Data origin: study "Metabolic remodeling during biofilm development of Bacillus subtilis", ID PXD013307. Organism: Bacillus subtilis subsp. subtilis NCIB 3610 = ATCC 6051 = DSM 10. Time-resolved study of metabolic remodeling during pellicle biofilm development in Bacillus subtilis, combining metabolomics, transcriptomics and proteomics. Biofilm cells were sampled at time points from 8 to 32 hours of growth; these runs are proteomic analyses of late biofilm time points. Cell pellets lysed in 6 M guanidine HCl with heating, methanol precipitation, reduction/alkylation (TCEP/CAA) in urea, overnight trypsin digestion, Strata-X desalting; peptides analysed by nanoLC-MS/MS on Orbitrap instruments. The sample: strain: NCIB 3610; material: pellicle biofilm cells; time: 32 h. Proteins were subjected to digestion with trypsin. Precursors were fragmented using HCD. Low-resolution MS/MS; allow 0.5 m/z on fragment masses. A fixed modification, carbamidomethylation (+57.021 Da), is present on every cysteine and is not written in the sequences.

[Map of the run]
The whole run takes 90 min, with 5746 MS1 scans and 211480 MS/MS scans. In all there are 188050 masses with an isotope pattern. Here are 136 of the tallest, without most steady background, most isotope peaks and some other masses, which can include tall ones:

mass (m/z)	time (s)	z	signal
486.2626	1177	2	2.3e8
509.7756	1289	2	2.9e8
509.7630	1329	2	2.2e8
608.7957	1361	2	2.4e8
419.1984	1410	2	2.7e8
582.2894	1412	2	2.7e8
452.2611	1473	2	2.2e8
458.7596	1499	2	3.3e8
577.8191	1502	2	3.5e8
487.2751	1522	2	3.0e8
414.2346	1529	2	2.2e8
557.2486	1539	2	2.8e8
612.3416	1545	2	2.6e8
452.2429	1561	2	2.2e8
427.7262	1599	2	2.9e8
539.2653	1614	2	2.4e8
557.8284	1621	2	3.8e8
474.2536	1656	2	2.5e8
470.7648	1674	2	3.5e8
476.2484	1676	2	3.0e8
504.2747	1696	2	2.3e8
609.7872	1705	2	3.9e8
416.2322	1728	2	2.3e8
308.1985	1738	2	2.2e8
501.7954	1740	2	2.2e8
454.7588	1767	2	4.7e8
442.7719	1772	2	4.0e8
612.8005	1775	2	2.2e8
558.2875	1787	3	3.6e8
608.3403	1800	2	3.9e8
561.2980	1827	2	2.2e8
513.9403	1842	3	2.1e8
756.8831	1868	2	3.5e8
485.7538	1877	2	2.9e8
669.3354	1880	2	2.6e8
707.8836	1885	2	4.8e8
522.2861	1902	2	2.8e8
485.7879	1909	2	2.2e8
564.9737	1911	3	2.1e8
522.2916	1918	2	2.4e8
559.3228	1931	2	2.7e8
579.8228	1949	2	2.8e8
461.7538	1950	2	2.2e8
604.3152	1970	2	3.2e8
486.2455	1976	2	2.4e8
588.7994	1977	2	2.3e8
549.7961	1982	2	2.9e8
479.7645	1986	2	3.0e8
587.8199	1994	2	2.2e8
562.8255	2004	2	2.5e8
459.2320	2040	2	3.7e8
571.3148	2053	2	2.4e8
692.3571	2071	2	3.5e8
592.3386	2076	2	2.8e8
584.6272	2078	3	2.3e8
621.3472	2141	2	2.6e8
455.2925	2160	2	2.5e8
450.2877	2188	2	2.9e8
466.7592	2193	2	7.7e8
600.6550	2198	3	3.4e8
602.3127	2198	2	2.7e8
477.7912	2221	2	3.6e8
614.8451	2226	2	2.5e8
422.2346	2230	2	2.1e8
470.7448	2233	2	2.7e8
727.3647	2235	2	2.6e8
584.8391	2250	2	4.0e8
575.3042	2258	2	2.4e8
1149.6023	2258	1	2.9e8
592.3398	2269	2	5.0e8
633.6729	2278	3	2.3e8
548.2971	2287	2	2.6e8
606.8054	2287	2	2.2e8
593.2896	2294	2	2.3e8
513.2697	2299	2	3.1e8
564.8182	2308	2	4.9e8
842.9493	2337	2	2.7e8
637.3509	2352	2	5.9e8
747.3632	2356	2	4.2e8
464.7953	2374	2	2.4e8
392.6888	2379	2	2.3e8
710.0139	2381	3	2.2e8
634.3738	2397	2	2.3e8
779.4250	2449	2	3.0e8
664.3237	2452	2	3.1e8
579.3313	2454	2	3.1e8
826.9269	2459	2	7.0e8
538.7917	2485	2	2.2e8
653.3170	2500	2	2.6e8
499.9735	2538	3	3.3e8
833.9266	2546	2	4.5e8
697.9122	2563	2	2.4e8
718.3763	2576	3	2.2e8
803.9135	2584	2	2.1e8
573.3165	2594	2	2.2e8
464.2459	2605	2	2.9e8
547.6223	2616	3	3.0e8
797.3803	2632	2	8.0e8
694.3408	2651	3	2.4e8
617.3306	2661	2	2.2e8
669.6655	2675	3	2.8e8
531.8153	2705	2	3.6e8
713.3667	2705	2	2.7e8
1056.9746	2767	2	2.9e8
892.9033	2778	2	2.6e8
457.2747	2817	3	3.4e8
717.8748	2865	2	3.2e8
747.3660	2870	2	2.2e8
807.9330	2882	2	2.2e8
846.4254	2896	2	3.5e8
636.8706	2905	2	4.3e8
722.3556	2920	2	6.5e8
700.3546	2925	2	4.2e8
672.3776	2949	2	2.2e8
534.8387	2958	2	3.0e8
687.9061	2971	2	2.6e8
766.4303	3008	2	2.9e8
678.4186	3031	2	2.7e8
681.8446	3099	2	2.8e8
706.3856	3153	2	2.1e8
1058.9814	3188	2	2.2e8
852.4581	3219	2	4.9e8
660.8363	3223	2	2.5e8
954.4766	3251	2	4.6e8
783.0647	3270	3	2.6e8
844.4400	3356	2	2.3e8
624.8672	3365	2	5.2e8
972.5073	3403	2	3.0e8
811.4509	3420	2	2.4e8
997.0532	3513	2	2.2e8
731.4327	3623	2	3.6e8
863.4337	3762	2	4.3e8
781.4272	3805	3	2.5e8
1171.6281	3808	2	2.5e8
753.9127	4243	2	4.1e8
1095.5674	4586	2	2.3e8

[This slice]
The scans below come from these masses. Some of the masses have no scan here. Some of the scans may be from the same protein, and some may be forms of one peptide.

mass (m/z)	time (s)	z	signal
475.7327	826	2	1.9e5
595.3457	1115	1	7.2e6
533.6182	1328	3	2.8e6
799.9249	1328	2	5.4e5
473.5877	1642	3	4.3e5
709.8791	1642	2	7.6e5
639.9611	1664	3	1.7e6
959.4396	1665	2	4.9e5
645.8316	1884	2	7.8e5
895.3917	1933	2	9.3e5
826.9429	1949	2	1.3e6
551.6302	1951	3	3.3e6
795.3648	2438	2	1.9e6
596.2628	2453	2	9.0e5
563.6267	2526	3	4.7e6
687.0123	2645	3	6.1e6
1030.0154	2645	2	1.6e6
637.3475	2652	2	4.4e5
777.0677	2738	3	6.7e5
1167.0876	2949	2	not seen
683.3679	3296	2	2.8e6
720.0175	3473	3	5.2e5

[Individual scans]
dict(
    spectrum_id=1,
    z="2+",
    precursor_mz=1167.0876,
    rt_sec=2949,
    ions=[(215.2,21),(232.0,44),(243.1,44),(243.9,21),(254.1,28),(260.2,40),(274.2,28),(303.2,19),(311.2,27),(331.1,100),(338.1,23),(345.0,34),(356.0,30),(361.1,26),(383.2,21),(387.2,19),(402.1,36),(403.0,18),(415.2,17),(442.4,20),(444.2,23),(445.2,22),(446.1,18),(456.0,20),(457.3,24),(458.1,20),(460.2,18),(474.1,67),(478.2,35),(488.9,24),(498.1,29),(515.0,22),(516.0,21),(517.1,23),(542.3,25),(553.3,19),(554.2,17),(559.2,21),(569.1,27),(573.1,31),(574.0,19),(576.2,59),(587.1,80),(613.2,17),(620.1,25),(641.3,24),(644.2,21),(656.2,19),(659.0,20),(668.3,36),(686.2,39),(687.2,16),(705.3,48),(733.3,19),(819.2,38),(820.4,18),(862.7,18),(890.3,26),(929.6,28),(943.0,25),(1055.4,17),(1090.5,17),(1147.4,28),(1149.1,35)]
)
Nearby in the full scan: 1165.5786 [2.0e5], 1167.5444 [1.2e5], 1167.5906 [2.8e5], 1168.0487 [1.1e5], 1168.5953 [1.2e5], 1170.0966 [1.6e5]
Possible peptides:
1. ELICAVADGLGSGSLANESSAAIK	near certain
Matched peaks: {"215.2": "a(2)", "243.1": "b(2)", "260.2": "y(2)", "331.1": "y(3)", "338.1": "b(3)-H2O", "356.0": "b(3)", "402.1": "y(4)", "498.1": "b(4)-H2O", "559.2": "a(5) or y(6)-NH3", "569.1": "b(5)-H2O", "576.2": "y(6)", "587.1": "b(5)", "668.3": "b(6)-H2O", "686.2": "b(6)", "687.2": "b(6)+i", "705.3": "y(7)", "819.2": "y(8)", "820.4": "y(8)+i", "890.3": "y(9)", "1090.5": "y(11)", "1147.4": "y(12)"}

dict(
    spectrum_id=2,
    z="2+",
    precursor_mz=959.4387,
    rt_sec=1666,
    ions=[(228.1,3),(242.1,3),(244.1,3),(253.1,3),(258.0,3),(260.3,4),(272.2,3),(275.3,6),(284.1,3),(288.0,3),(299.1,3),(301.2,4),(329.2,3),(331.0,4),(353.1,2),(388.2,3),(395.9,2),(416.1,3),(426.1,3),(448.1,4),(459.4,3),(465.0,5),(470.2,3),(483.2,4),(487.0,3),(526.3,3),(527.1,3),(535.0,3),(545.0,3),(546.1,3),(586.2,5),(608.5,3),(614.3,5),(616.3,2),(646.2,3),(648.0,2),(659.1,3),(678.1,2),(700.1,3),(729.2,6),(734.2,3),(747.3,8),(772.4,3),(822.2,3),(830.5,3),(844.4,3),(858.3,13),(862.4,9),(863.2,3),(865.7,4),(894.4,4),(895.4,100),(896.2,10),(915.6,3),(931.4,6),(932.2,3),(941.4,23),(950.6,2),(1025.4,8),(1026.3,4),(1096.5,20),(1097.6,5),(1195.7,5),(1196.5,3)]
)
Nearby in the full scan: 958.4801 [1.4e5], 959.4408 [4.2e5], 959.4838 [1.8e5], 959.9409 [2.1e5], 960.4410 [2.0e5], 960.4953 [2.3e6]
Possible peptides:
1. STGEGMCVAYDSNSALKK	near certain
Matched peaks: {"228.1": "b(3)-H2O", "275.3": "y(2)", "388.2": "y(3)", "459.4": "y(4)", "545.0": "b(6)-H2O", "747.3": "y(7)", "822.2": "b(8)", "844.4": "y(8)-H2O", "862.4": "y(8)", "1025.4": "y(9)", "1026.3": "y(9)+i", "1096.5": "y(10)", "1097.6": "y(10)+i", "1195.7": "y(11)", "1196.5": "y(11)+i"}

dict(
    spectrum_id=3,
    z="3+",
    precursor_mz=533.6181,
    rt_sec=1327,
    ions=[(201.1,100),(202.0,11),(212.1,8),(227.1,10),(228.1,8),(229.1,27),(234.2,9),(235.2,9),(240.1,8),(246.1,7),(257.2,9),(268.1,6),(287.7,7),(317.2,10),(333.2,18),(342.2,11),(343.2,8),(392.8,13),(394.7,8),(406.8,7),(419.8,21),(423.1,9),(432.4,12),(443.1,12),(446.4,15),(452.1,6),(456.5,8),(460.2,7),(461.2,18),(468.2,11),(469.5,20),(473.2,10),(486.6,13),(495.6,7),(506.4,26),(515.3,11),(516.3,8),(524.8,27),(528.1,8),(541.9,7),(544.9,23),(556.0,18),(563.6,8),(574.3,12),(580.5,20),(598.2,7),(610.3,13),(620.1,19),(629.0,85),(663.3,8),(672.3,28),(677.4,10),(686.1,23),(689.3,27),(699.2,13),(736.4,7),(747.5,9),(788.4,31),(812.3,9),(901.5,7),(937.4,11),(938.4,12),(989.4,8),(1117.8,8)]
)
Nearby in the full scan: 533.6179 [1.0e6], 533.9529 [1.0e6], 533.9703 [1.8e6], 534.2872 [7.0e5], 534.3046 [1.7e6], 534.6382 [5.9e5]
Possible peptides:
1. DLNPAVQNHHGVAVK	toss-up
2. DINPAVQNHHGVAVK	toss-up
The I/L forms fit the peaks equally well.
Matched peaks, taking the likeliest candidate: {"201.1": "a(2)", "229.1": "b(2)", "246.1": "y(2)", "317.2": "y(3)", "419.8": "y(12)^3", "473.2": "y(5)", "544.9": "y(10)^2", "580.5": "y(11)^2", "610.3": "y(6) or b(6)", "629.0": "y(12)^2", "677.4": "b(13)^2", "686.1": "y(13)^2", "747.5": "y(7)", "989.4": "b(9) or y(9)"}

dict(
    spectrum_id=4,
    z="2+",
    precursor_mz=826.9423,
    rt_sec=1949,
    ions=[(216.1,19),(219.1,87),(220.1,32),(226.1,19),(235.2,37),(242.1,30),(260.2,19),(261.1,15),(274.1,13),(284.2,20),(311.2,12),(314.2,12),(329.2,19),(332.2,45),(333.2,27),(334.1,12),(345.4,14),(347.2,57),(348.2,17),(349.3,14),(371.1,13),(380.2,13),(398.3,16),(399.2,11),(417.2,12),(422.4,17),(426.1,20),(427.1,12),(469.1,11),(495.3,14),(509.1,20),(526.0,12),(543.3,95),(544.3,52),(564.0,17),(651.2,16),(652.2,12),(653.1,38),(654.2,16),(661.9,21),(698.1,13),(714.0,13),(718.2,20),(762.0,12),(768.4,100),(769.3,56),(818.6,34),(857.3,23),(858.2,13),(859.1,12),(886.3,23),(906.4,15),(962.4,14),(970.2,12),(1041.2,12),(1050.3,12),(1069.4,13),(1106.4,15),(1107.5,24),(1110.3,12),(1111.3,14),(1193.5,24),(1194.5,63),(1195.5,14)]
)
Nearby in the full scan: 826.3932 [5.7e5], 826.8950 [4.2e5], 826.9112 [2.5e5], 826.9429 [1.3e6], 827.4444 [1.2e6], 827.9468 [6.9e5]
Possible peptides:
1. AFLQSGSGHPQPVSLK	near certain
Matched peaks: {"219.1": "b(2)", "242.1": "y(2)-H2O", "260.2": "y(2)", "314.2": "b(3)-H2O", "329.2": "y(3)-H2O", "332.2": "b(3)", "347.2": "y(3)", "543.3": "y(5)", "718.2": "y(14)^2", "768.4": "y(7)", "769.3": "y(7)+i", "962.4": "y(9)", "1106.4": "y(11)", "1193.5": "y(12)"}

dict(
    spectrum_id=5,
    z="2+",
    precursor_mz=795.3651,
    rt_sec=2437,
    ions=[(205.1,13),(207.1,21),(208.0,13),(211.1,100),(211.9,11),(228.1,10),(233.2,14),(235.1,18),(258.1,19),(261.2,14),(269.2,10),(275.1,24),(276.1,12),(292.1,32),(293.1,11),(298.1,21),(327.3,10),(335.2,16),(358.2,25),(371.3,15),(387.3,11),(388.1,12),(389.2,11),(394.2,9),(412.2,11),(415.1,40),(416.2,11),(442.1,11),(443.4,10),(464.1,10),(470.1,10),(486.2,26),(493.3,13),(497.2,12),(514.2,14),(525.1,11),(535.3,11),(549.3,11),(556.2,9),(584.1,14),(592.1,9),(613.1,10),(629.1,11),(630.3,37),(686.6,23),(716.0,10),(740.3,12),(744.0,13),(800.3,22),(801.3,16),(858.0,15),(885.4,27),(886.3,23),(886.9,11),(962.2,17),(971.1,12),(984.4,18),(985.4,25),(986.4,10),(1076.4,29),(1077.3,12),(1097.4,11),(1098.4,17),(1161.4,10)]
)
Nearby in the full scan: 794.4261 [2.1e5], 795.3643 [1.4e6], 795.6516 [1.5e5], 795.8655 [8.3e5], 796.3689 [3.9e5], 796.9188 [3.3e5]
Possible peptides: none found

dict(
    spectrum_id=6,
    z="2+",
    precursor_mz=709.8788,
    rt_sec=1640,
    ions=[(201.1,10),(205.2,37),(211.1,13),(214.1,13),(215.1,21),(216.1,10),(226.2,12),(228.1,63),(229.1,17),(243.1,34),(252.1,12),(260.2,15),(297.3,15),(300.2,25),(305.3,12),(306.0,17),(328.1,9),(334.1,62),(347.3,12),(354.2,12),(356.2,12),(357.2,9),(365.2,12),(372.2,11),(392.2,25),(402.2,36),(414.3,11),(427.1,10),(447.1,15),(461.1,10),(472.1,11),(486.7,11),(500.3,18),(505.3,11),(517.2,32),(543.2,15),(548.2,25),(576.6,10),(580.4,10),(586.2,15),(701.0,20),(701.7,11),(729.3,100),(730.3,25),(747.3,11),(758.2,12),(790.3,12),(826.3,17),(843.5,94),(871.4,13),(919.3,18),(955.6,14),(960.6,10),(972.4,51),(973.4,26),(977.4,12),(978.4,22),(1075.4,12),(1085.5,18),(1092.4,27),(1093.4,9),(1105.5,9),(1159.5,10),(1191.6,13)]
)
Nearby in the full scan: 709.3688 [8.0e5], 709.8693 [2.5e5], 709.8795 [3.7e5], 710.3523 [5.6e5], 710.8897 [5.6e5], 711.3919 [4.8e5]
Possible peptides:
1. KGQSVEEISNSLK	near certain
Matched peaks: {"243.1": "y(2)-NH3", "260.2": "y(2)", "347.3": "y(3)", "461.1": "y(4)", "500.3": "b(5)", "548.2": "y(5)", "701.0": "precursor-H2O^2", "758.2": "b(7)", "790.3": "y(7)", "871.4": "b(8)", "919.3": "y(8)", "1105.5": "y(10)", "1159.5": "b(11)"}

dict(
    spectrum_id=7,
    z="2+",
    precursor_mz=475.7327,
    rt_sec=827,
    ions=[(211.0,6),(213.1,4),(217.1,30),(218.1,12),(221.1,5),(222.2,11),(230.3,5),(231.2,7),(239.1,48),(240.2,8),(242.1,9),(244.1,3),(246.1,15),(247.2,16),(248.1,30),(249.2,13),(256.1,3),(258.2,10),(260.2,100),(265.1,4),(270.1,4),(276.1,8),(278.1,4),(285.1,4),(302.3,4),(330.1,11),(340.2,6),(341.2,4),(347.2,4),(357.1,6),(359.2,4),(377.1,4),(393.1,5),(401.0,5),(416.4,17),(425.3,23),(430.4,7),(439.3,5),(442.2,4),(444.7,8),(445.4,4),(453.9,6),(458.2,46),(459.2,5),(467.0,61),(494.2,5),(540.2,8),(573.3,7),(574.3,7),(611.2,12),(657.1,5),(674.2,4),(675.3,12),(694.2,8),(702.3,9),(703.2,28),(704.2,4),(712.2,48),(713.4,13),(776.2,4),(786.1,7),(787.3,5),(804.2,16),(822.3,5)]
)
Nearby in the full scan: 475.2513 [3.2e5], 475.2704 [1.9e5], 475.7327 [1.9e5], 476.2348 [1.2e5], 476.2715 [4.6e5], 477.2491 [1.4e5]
Possible peptides:
1. THTATYEK	near certain
Matched peaks: {"211.0": "a(2)", "221.1": "b(2)-H2O", "239.1": "b(2)", "258.2": "y(2)-H2O", "276.1": "y(2)", "340.2": "b(3)", "393.1": "b(4)-H2O", "425.3": "y(7)^2", "439.3": "y(3)", "467.0": "precursor-H2O^2", "494.2": "b(5)-H2O", "540.2": "y(4)", "611.2": "y(5)", "675.3": "b(6)", "712.2": "y(6)", "713.4": "y(6)+i", "804.2": "b(7)"}

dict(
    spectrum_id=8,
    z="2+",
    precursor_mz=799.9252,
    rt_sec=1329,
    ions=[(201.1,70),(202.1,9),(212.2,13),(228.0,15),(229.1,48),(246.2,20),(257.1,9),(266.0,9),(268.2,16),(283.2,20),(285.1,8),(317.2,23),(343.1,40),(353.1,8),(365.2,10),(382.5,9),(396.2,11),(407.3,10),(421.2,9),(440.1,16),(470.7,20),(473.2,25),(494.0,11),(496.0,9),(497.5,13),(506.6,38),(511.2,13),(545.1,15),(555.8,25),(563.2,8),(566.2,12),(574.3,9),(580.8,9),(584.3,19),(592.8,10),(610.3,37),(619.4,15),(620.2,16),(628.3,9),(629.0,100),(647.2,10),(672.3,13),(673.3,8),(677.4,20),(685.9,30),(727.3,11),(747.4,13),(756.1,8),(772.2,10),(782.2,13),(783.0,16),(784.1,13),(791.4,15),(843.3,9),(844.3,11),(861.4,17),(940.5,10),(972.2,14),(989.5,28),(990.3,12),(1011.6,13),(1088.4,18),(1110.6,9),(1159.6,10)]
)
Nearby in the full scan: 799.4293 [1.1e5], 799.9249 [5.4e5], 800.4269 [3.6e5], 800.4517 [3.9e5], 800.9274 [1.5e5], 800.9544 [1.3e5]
Possible peptides:
1. DLNPAVQNHHGVAVK	toss-up
2. DINPAVQNHHGVAVK	toss-up
The I/L forms fit the peaks equally well.
Matched peaks, taking the likeliest candidate: {"201.1": "a(2)", "229.1": "b(2)", "246.2": "y(2)", "317.2": "y(3)", "343.1": "b(3)", "440.1": "b(4)", "473.2": "y(5)", "511.2": "b(5)", "610.3": "y(6) or b(6)", "629.0": "y(12)^2", "685.9": "y(13)^2", "747.4": "y(7)", "861.4": "y(8)", "989.5": "y(9) or b(9)", "1088.4": "y(10)", "1159.6": "y(11)"}

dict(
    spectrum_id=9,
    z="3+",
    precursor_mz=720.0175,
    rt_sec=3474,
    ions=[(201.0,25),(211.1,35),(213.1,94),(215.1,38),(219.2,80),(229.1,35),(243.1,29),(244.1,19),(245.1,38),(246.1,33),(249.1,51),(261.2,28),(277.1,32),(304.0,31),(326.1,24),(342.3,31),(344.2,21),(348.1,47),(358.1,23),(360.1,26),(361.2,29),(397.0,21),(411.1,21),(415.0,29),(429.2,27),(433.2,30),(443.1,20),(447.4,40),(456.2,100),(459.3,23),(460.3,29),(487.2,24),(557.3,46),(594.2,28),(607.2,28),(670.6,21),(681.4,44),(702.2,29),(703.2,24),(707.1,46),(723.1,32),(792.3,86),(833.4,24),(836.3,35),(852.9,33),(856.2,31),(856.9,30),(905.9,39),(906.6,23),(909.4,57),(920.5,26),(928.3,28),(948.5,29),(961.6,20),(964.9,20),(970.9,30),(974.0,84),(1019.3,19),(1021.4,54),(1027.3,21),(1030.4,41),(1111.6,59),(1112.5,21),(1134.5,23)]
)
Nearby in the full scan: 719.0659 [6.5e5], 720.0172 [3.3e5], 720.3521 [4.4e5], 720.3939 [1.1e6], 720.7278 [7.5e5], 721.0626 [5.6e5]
Possible peptides:
1. AFEVDALDYLTKPFDEER	near certain
Matched peaks: {"201.0": "b(2)-H2O", "219.2": "b(2)", "304.0": "y(2)", "348.1": "b(3)", "397.0": "y(6)^2", "429.2": "b(4)-H2O", "433.2": "y(3)", "707.1": "y(11)^2", "792.3": "y(6)", "833.4": "a(8)", "856.2": "y(14)^2", "905.9": "y(15)^2", "920.5": "y(7)", "928.3": "b(16)^2", "961.6": "y(16)-H2O^2", "970.9": "y(16)^2", "1021.4": "y(8)", "1134.5": "y(9)"}

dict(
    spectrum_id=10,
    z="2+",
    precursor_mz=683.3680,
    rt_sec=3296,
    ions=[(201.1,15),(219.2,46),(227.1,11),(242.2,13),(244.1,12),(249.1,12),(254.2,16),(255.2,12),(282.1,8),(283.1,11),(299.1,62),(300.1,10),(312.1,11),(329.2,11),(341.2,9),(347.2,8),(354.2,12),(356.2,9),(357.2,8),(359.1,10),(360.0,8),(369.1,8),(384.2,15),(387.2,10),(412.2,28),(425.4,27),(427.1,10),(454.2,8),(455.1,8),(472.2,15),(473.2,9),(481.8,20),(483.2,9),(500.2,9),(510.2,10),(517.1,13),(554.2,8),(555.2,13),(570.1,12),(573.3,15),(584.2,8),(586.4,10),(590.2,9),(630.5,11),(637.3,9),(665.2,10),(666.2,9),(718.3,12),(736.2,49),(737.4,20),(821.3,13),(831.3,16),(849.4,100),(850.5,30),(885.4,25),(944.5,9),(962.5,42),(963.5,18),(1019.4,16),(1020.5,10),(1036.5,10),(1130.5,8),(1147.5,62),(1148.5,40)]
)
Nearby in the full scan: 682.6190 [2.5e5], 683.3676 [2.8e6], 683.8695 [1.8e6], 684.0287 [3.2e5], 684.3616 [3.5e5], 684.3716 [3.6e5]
Possible peptides:
1. KDDLTYILGQLS	near certain
Matched peaks: {"201.1": "y(2)-H2O", "219.2": "y(2)", "227.1": "b(2)-NH3", "244.1": "b(2)", "341.2": "b(3)-H2O", "347.2": "y(3)", "359.1": "b(3)", "387.2": "y(4)-NH3", "454.2": "b(4)-H2O", "455.1": "b(4)-NH3", "472.2": "b(4)", "500.2": "y(5)-NH3", "517.1": "y(5)", "555.2": "b(5)-H2O", "573.3": "b(5)", "630.5": "y(6)", "718.3": "b(6)-H2O", "736.2": "b(6)", "737.4": "b(6)+i", "849.4": "b(7)", "850.5": "b(7)+i", "944.5": "b(8)-H2O", "962.5": "b(8)", "963.5": "b(8)+i", "1019.4": "b(9)", "1020.5": "b(9)+i", "1130.5": "b(10)-NH3", "1147.5": "b(10)", "1148.5": "b(10)+i"}

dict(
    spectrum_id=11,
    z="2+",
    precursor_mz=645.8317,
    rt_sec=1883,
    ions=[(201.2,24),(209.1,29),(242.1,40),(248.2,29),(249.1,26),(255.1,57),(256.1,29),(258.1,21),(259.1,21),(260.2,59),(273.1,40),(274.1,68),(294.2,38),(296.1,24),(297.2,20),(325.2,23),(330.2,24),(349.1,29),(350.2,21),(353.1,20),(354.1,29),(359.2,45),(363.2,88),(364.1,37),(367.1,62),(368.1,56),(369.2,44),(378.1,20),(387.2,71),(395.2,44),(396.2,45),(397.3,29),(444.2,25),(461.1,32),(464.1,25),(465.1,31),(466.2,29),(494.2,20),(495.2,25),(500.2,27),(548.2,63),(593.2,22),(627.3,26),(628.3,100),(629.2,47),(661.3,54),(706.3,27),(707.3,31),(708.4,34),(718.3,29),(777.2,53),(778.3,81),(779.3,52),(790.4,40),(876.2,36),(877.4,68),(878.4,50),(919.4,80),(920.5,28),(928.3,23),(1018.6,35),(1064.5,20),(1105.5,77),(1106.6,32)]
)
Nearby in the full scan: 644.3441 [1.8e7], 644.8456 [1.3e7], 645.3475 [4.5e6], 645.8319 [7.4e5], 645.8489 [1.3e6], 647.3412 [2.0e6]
Compared with scan 6, the neutral mass is about 128.09 Da lighter. Recurring here: that scan's y(2), y(4), y(5), y(7), y(8) and y(10).
Possible peptides:
1. GQSVEEISNSLK	near certain
Matched peaks: {"242.1": "y(2)-H2O", "255.1": "b(3)-H2O", "260.2": "y(2)", "273.1": "b(3)", "330.2": "y(3)-NH3", "354.1": "b(4)-H2O", "444.2": "y(4)-NH3", "461.1": "y(4)", "548.2": "y(5)", "661.3": "y(6)", "790.4": "y(7)", "919.4": "y(8)", "920.5": "y(8)+i", "1018.6": "y(9)", "1105.5": "y(10)", "1106.6": "y(10)+i"}

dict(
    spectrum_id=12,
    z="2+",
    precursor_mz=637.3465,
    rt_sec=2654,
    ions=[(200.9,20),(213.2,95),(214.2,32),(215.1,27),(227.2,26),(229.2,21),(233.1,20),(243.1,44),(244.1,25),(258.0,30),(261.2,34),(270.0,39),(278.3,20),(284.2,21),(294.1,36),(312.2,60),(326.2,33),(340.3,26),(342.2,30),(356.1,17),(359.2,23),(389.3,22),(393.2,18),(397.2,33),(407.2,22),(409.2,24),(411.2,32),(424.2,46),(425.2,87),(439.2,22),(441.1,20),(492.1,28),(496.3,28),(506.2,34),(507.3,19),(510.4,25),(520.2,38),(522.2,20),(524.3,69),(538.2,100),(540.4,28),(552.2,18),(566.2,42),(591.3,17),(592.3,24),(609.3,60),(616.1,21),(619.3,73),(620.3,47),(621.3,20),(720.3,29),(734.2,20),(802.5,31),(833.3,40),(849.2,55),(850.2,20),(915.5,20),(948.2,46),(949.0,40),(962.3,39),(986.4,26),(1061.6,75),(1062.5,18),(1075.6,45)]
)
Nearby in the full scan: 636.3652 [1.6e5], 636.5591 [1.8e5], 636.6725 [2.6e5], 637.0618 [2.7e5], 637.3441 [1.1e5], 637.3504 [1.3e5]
Possible peptides:
1. VLIVDDEMLAR	near certain
Matched peaks: {"213.2": "b(2)", "229.2": "y(2)-NH3", "326.2": "b(3)", "359.2": "y(3)", "407.2": "b(4)-H2O", "425.2": "b(4)", "522.2": "b(5)-H2O or y(9)-H2O^2", "540.4": "b(5)", "619.3": "y(5)", "734.2": "y(6)", "849.2": "y(7)", "850.2": "y(7)+i", "915.5": "b(8)", "948.2": "y(8)", "1061.6": "y(9)", "1062.5": "y(9)+i"}

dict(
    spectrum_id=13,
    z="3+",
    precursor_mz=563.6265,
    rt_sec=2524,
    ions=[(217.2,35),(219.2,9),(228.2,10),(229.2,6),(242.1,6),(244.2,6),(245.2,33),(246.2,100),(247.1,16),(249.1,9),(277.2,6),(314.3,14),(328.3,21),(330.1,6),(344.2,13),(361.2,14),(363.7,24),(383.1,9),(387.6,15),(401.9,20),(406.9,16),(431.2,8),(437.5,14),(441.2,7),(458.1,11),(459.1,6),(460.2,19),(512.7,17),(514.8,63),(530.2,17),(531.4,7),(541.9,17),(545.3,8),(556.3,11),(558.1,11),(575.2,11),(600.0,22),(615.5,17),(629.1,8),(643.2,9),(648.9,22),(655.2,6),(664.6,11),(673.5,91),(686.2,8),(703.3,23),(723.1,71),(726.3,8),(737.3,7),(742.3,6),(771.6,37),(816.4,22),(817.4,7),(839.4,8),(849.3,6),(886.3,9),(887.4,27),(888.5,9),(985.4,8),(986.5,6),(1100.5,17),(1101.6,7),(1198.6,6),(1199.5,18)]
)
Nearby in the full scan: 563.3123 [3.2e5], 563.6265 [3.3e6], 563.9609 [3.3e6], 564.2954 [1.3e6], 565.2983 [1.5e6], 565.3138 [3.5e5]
Possible peptides:
1. FPVFSSHAIQDVDVK	near certain
Matched peaks: {"217.2": "a(2)", "245.2": "b(2)", "246.2": "y(2)", "344.2": "b(3)", "361.2": "y(3)", "401.9": "b(7)^2", "437.5": "b(8)^2", "460.2": "y(4)", "512.7": "y(9)^2", "514.8": "y(14)^3", "556.3": "y(10)^2", "575.2": "y(5)", "600.0": "y(11)^2", "615.5": "b(11)^2", "673.5": "y(12)^2", "703.3": "y(6)", "723.1": "y(13)^2", "771.6": "y(14)^2 or b(14)^2", "816.4": "y(7)", "817.4": "y(7)+i", "887.4": "y(8)", "888.5": "y(8)+i", "1198.6": "y(11)"}

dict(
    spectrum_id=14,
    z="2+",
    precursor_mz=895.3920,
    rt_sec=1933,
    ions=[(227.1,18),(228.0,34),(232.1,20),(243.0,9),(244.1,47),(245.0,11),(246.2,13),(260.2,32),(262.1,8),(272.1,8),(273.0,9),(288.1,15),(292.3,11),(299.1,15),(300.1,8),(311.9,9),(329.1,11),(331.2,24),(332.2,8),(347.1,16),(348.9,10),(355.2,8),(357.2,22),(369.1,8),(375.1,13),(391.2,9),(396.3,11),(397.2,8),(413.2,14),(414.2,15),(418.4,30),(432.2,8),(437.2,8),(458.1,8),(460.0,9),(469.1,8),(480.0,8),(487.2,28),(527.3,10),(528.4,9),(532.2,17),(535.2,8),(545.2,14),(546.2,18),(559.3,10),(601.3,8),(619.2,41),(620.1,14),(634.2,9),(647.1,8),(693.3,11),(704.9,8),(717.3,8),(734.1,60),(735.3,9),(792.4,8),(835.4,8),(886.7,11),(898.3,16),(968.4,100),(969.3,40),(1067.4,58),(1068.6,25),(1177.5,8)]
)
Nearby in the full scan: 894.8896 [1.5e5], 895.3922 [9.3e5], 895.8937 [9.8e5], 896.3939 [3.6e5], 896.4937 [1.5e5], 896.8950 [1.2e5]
Against scan 2, this peptide measures about 128.09 Da lighter. Moved by the same mass: scan 2's y(3) to 260.2 (y(2) here), y(4) to 331.2 (y(3) here), y(7) to 619.2 (y(6) here), y(8) to 734.1 (y(7) here), y(10) to 968.4 (y(9) here).
Possible peptides:
1. STGEGMCVAYDSNSALK	near certain
Matched peaks: {"228.0": "b(3)-H2O", "260.2": "y(2)", "331.2": "y(3)", "347.1": "a(4)", "375.1": "b(4)", "432.2": "b(5)", "532.2": "y(5)", "535.2": "a(6)", "545.2": "b(6)-H2O", "619.2": "y(6)", "620.1": "y(6)+i", "717.3": "y(7)-NH3", "734.1": "y(7)", "735.3": "y(7)+i", "792.4": "y(15)-H2O^2", "968.4": "y(9)", "969.3": "y(9)+i", "1067.4": "y(10)", "1068.6": "y(10)+i"}

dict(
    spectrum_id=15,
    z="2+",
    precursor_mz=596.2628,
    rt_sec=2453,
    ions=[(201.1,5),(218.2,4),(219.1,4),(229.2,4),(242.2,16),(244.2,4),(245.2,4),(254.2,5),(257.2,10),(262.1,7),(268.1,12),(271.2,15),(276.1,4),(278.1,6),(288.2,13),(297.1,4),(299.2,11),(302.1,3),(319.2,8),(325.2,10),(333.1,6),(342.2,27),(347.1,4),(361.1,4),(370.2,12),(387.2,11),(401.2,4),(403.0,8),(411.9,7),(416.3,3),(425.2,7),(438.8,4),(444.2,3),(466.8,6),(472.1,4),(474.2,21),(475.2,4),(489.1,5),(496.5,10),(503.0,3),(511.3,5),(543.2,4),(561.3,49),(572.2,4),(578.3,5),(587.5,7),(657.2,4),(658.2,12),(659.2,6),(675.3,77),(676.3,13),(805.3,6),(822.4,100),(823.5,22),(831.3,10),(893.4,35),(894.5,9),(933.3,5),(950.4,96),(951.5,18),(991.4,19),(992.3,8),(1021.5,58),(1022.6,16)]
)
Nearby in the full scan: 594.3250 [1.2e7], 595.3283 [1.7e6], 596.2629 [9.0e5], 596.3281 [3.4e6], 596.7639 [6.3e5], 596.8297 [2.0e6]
Possible peptides:
1. SICGDSFFMK	very likely
Matched peaks: {"201.1": "b(2)", "278.1": "y(2)", "333.1": "a(3)", "361.1": "b(3)", "416.3": "y(7)^2", "425.2": "y(3)", "496.5": "y(8)^2", "572.2": "y(4)", "831.3": "y(7)", "991.4": "y(8)", "992.3": "y(8)+i"}

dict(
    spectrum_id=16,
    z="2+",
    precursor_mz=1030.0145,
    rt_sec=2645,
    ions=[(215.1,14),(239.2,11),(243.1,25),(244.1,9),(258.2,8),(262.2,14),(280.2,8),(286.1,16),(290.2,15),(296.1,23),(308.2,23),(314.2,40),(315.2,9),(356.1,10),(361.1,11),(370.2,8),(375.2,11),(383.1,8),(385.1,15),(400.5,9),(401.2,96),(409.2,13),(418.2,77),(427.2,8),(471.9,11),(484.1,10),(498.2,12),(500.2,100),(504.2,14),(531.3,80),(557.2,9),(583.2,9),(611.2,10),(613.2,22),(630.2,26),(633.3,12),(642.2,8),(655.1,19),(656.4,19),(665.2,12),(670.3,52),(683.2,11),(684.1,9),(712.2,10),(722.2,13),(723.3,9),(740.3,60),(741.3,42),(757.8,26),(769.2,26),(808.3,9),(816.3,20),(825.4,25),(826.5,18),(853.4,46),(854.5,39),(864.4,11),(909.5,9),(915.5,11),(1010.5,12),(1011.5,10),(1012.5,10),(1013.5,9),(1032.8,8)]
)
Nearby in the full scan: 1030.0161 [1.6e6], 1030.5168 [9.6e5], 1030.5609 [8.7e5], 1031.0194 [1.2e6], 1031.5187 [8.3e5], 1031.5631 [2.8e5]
Possible peptides:
1. LEAMTHGIPVFTEEETVR	near certain
Matched peaks: {"215.1": "a(2)", "243.1": "b(2)", "286.1": "a(3)", "296.1": "b(3)-H2O", "314.2": "b(3)", "375.2": "y(3)", "427.2": "b(4)-H2O", "504.2": "y(4)", "633.3": "y(5)", "665.2": "b(6)-H2O", "683.2": "b(6)", "712.2": "a(7)", "722.2": "b(7)-H2O", "740.3": "b(7)", "825.4": "a(8)", "853.4": "b(8)", "1010.5": "y(8)"}

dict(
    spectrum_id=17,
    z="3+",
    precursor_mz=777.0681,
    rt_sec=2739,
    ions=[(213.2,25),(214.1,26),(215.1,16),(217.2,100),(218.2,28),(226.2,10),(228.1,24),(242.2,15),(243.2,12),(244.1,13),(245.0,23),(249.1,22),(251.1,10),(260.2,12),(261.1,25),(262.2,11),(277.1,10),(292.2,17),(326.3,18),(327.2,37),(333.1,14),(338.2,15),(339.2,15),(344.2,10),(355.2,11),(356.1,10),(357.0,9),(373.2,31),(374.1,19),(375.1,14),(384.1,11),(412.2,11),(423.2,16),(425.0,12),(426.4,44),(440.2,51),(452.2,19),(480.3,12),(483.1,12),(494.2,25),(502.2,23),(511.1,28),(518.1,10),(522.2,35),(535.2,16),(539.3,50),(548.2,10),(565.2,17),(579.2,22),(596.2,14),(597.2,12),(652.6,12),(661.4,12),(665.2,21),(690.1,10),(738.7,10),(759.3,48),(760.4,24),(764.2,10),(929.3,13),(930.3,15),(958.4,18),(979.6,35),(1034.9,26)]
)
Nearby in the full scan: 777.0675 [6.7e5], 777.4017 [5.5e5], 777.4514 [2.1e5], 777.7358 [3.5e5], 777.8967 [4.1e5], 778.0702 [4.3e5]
Possible peptides:
1. MIQVEENEHIQTLVYQLNK	very likely
Matched peaks: {"245.0": "b(2)", "261.1": "y(2)", "333.1": "y(5)^2", "373.2": "b(3)", "374.1": "y(3)", "502.2": "y(4)", "665.2": "y(5)", "764.2": "y(6)", "929.3": "y(15)^2", "1034.9": "b(17)^2"}

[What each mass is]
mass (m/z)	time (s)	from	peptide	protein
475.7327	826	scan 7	THTATYEK	rsbX
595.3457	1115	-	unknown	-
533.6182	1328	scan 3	DLNPAVQNHHGVAVK (I or L uncertain)	carB
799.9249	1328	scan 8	DLNPAVQNHHGVAVK (I or L uncertain)	carB
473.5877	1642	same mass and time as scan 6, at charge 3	KGQSVEEISNSLK	rsbX
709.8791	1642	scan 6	KGQSVEEISNSLK	rsbX
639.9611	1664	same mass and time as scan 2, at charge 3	STGEGMCVAYDSNSALKK	carB
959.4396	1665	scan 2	STGEGMCVAYDSNSALKK	carB
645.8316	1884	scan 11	GQSVEEISNSLK	rsbX
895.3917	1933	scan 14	STGEGMCVAYDSNSALK	carB
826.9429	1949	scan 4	AFLQSGSGHPQPVSLK	carB
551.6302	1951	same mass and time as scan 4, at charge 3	AFLQSGSGHPQPVSLK	carB
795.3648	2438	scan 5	unknown	-
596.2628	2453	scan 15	SICGDSFFMK	rsbX
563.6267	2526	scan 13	FPVFSSHAIQDVDVK	carB
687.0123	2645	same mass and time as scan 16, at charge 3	LEAMTHGIPVFTEEETVR	carB
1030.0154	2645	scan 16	LEAMTHGIPVFTEEETVR	carB
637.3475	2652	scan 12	VLIVDDEMLAR	lytT
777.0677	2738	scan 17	MIQVEENEHIQTLVYQLNK	rsbX
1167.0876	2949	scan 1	ELICAVADGLGSGSLANESSAAIK	rsbX
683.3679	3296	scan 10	KDDLTYILGQLS	rsbX
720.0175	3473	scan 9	AFEVDALDYLTKPFDEER	lytT

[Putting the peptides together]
- Scans 1, 6, 7, 10, 11, 15 and 17: 7 peptides of Phosphoserine phosphatase RsbX (rsbX, P17906). These scans cover residues 1-19, 23-32, 37-60, 140-147, 169-181 and 188-199 of its 199 residues.
- Scans 2, 3, 4, 8, 13, 14 and 16: 6 peptides of Carbamoyl phosphate synthase arginine-specific large chain (carB, P18185). These scans cover residues 869-898, 905-922 and 985-1018 of its 1030 residues.
- Scans 9 and 12: 2 peptides of Sensory transduction protein LytT (lytT, P94514). These scans cover residues 4-14 and 91-108 of its 241 residues.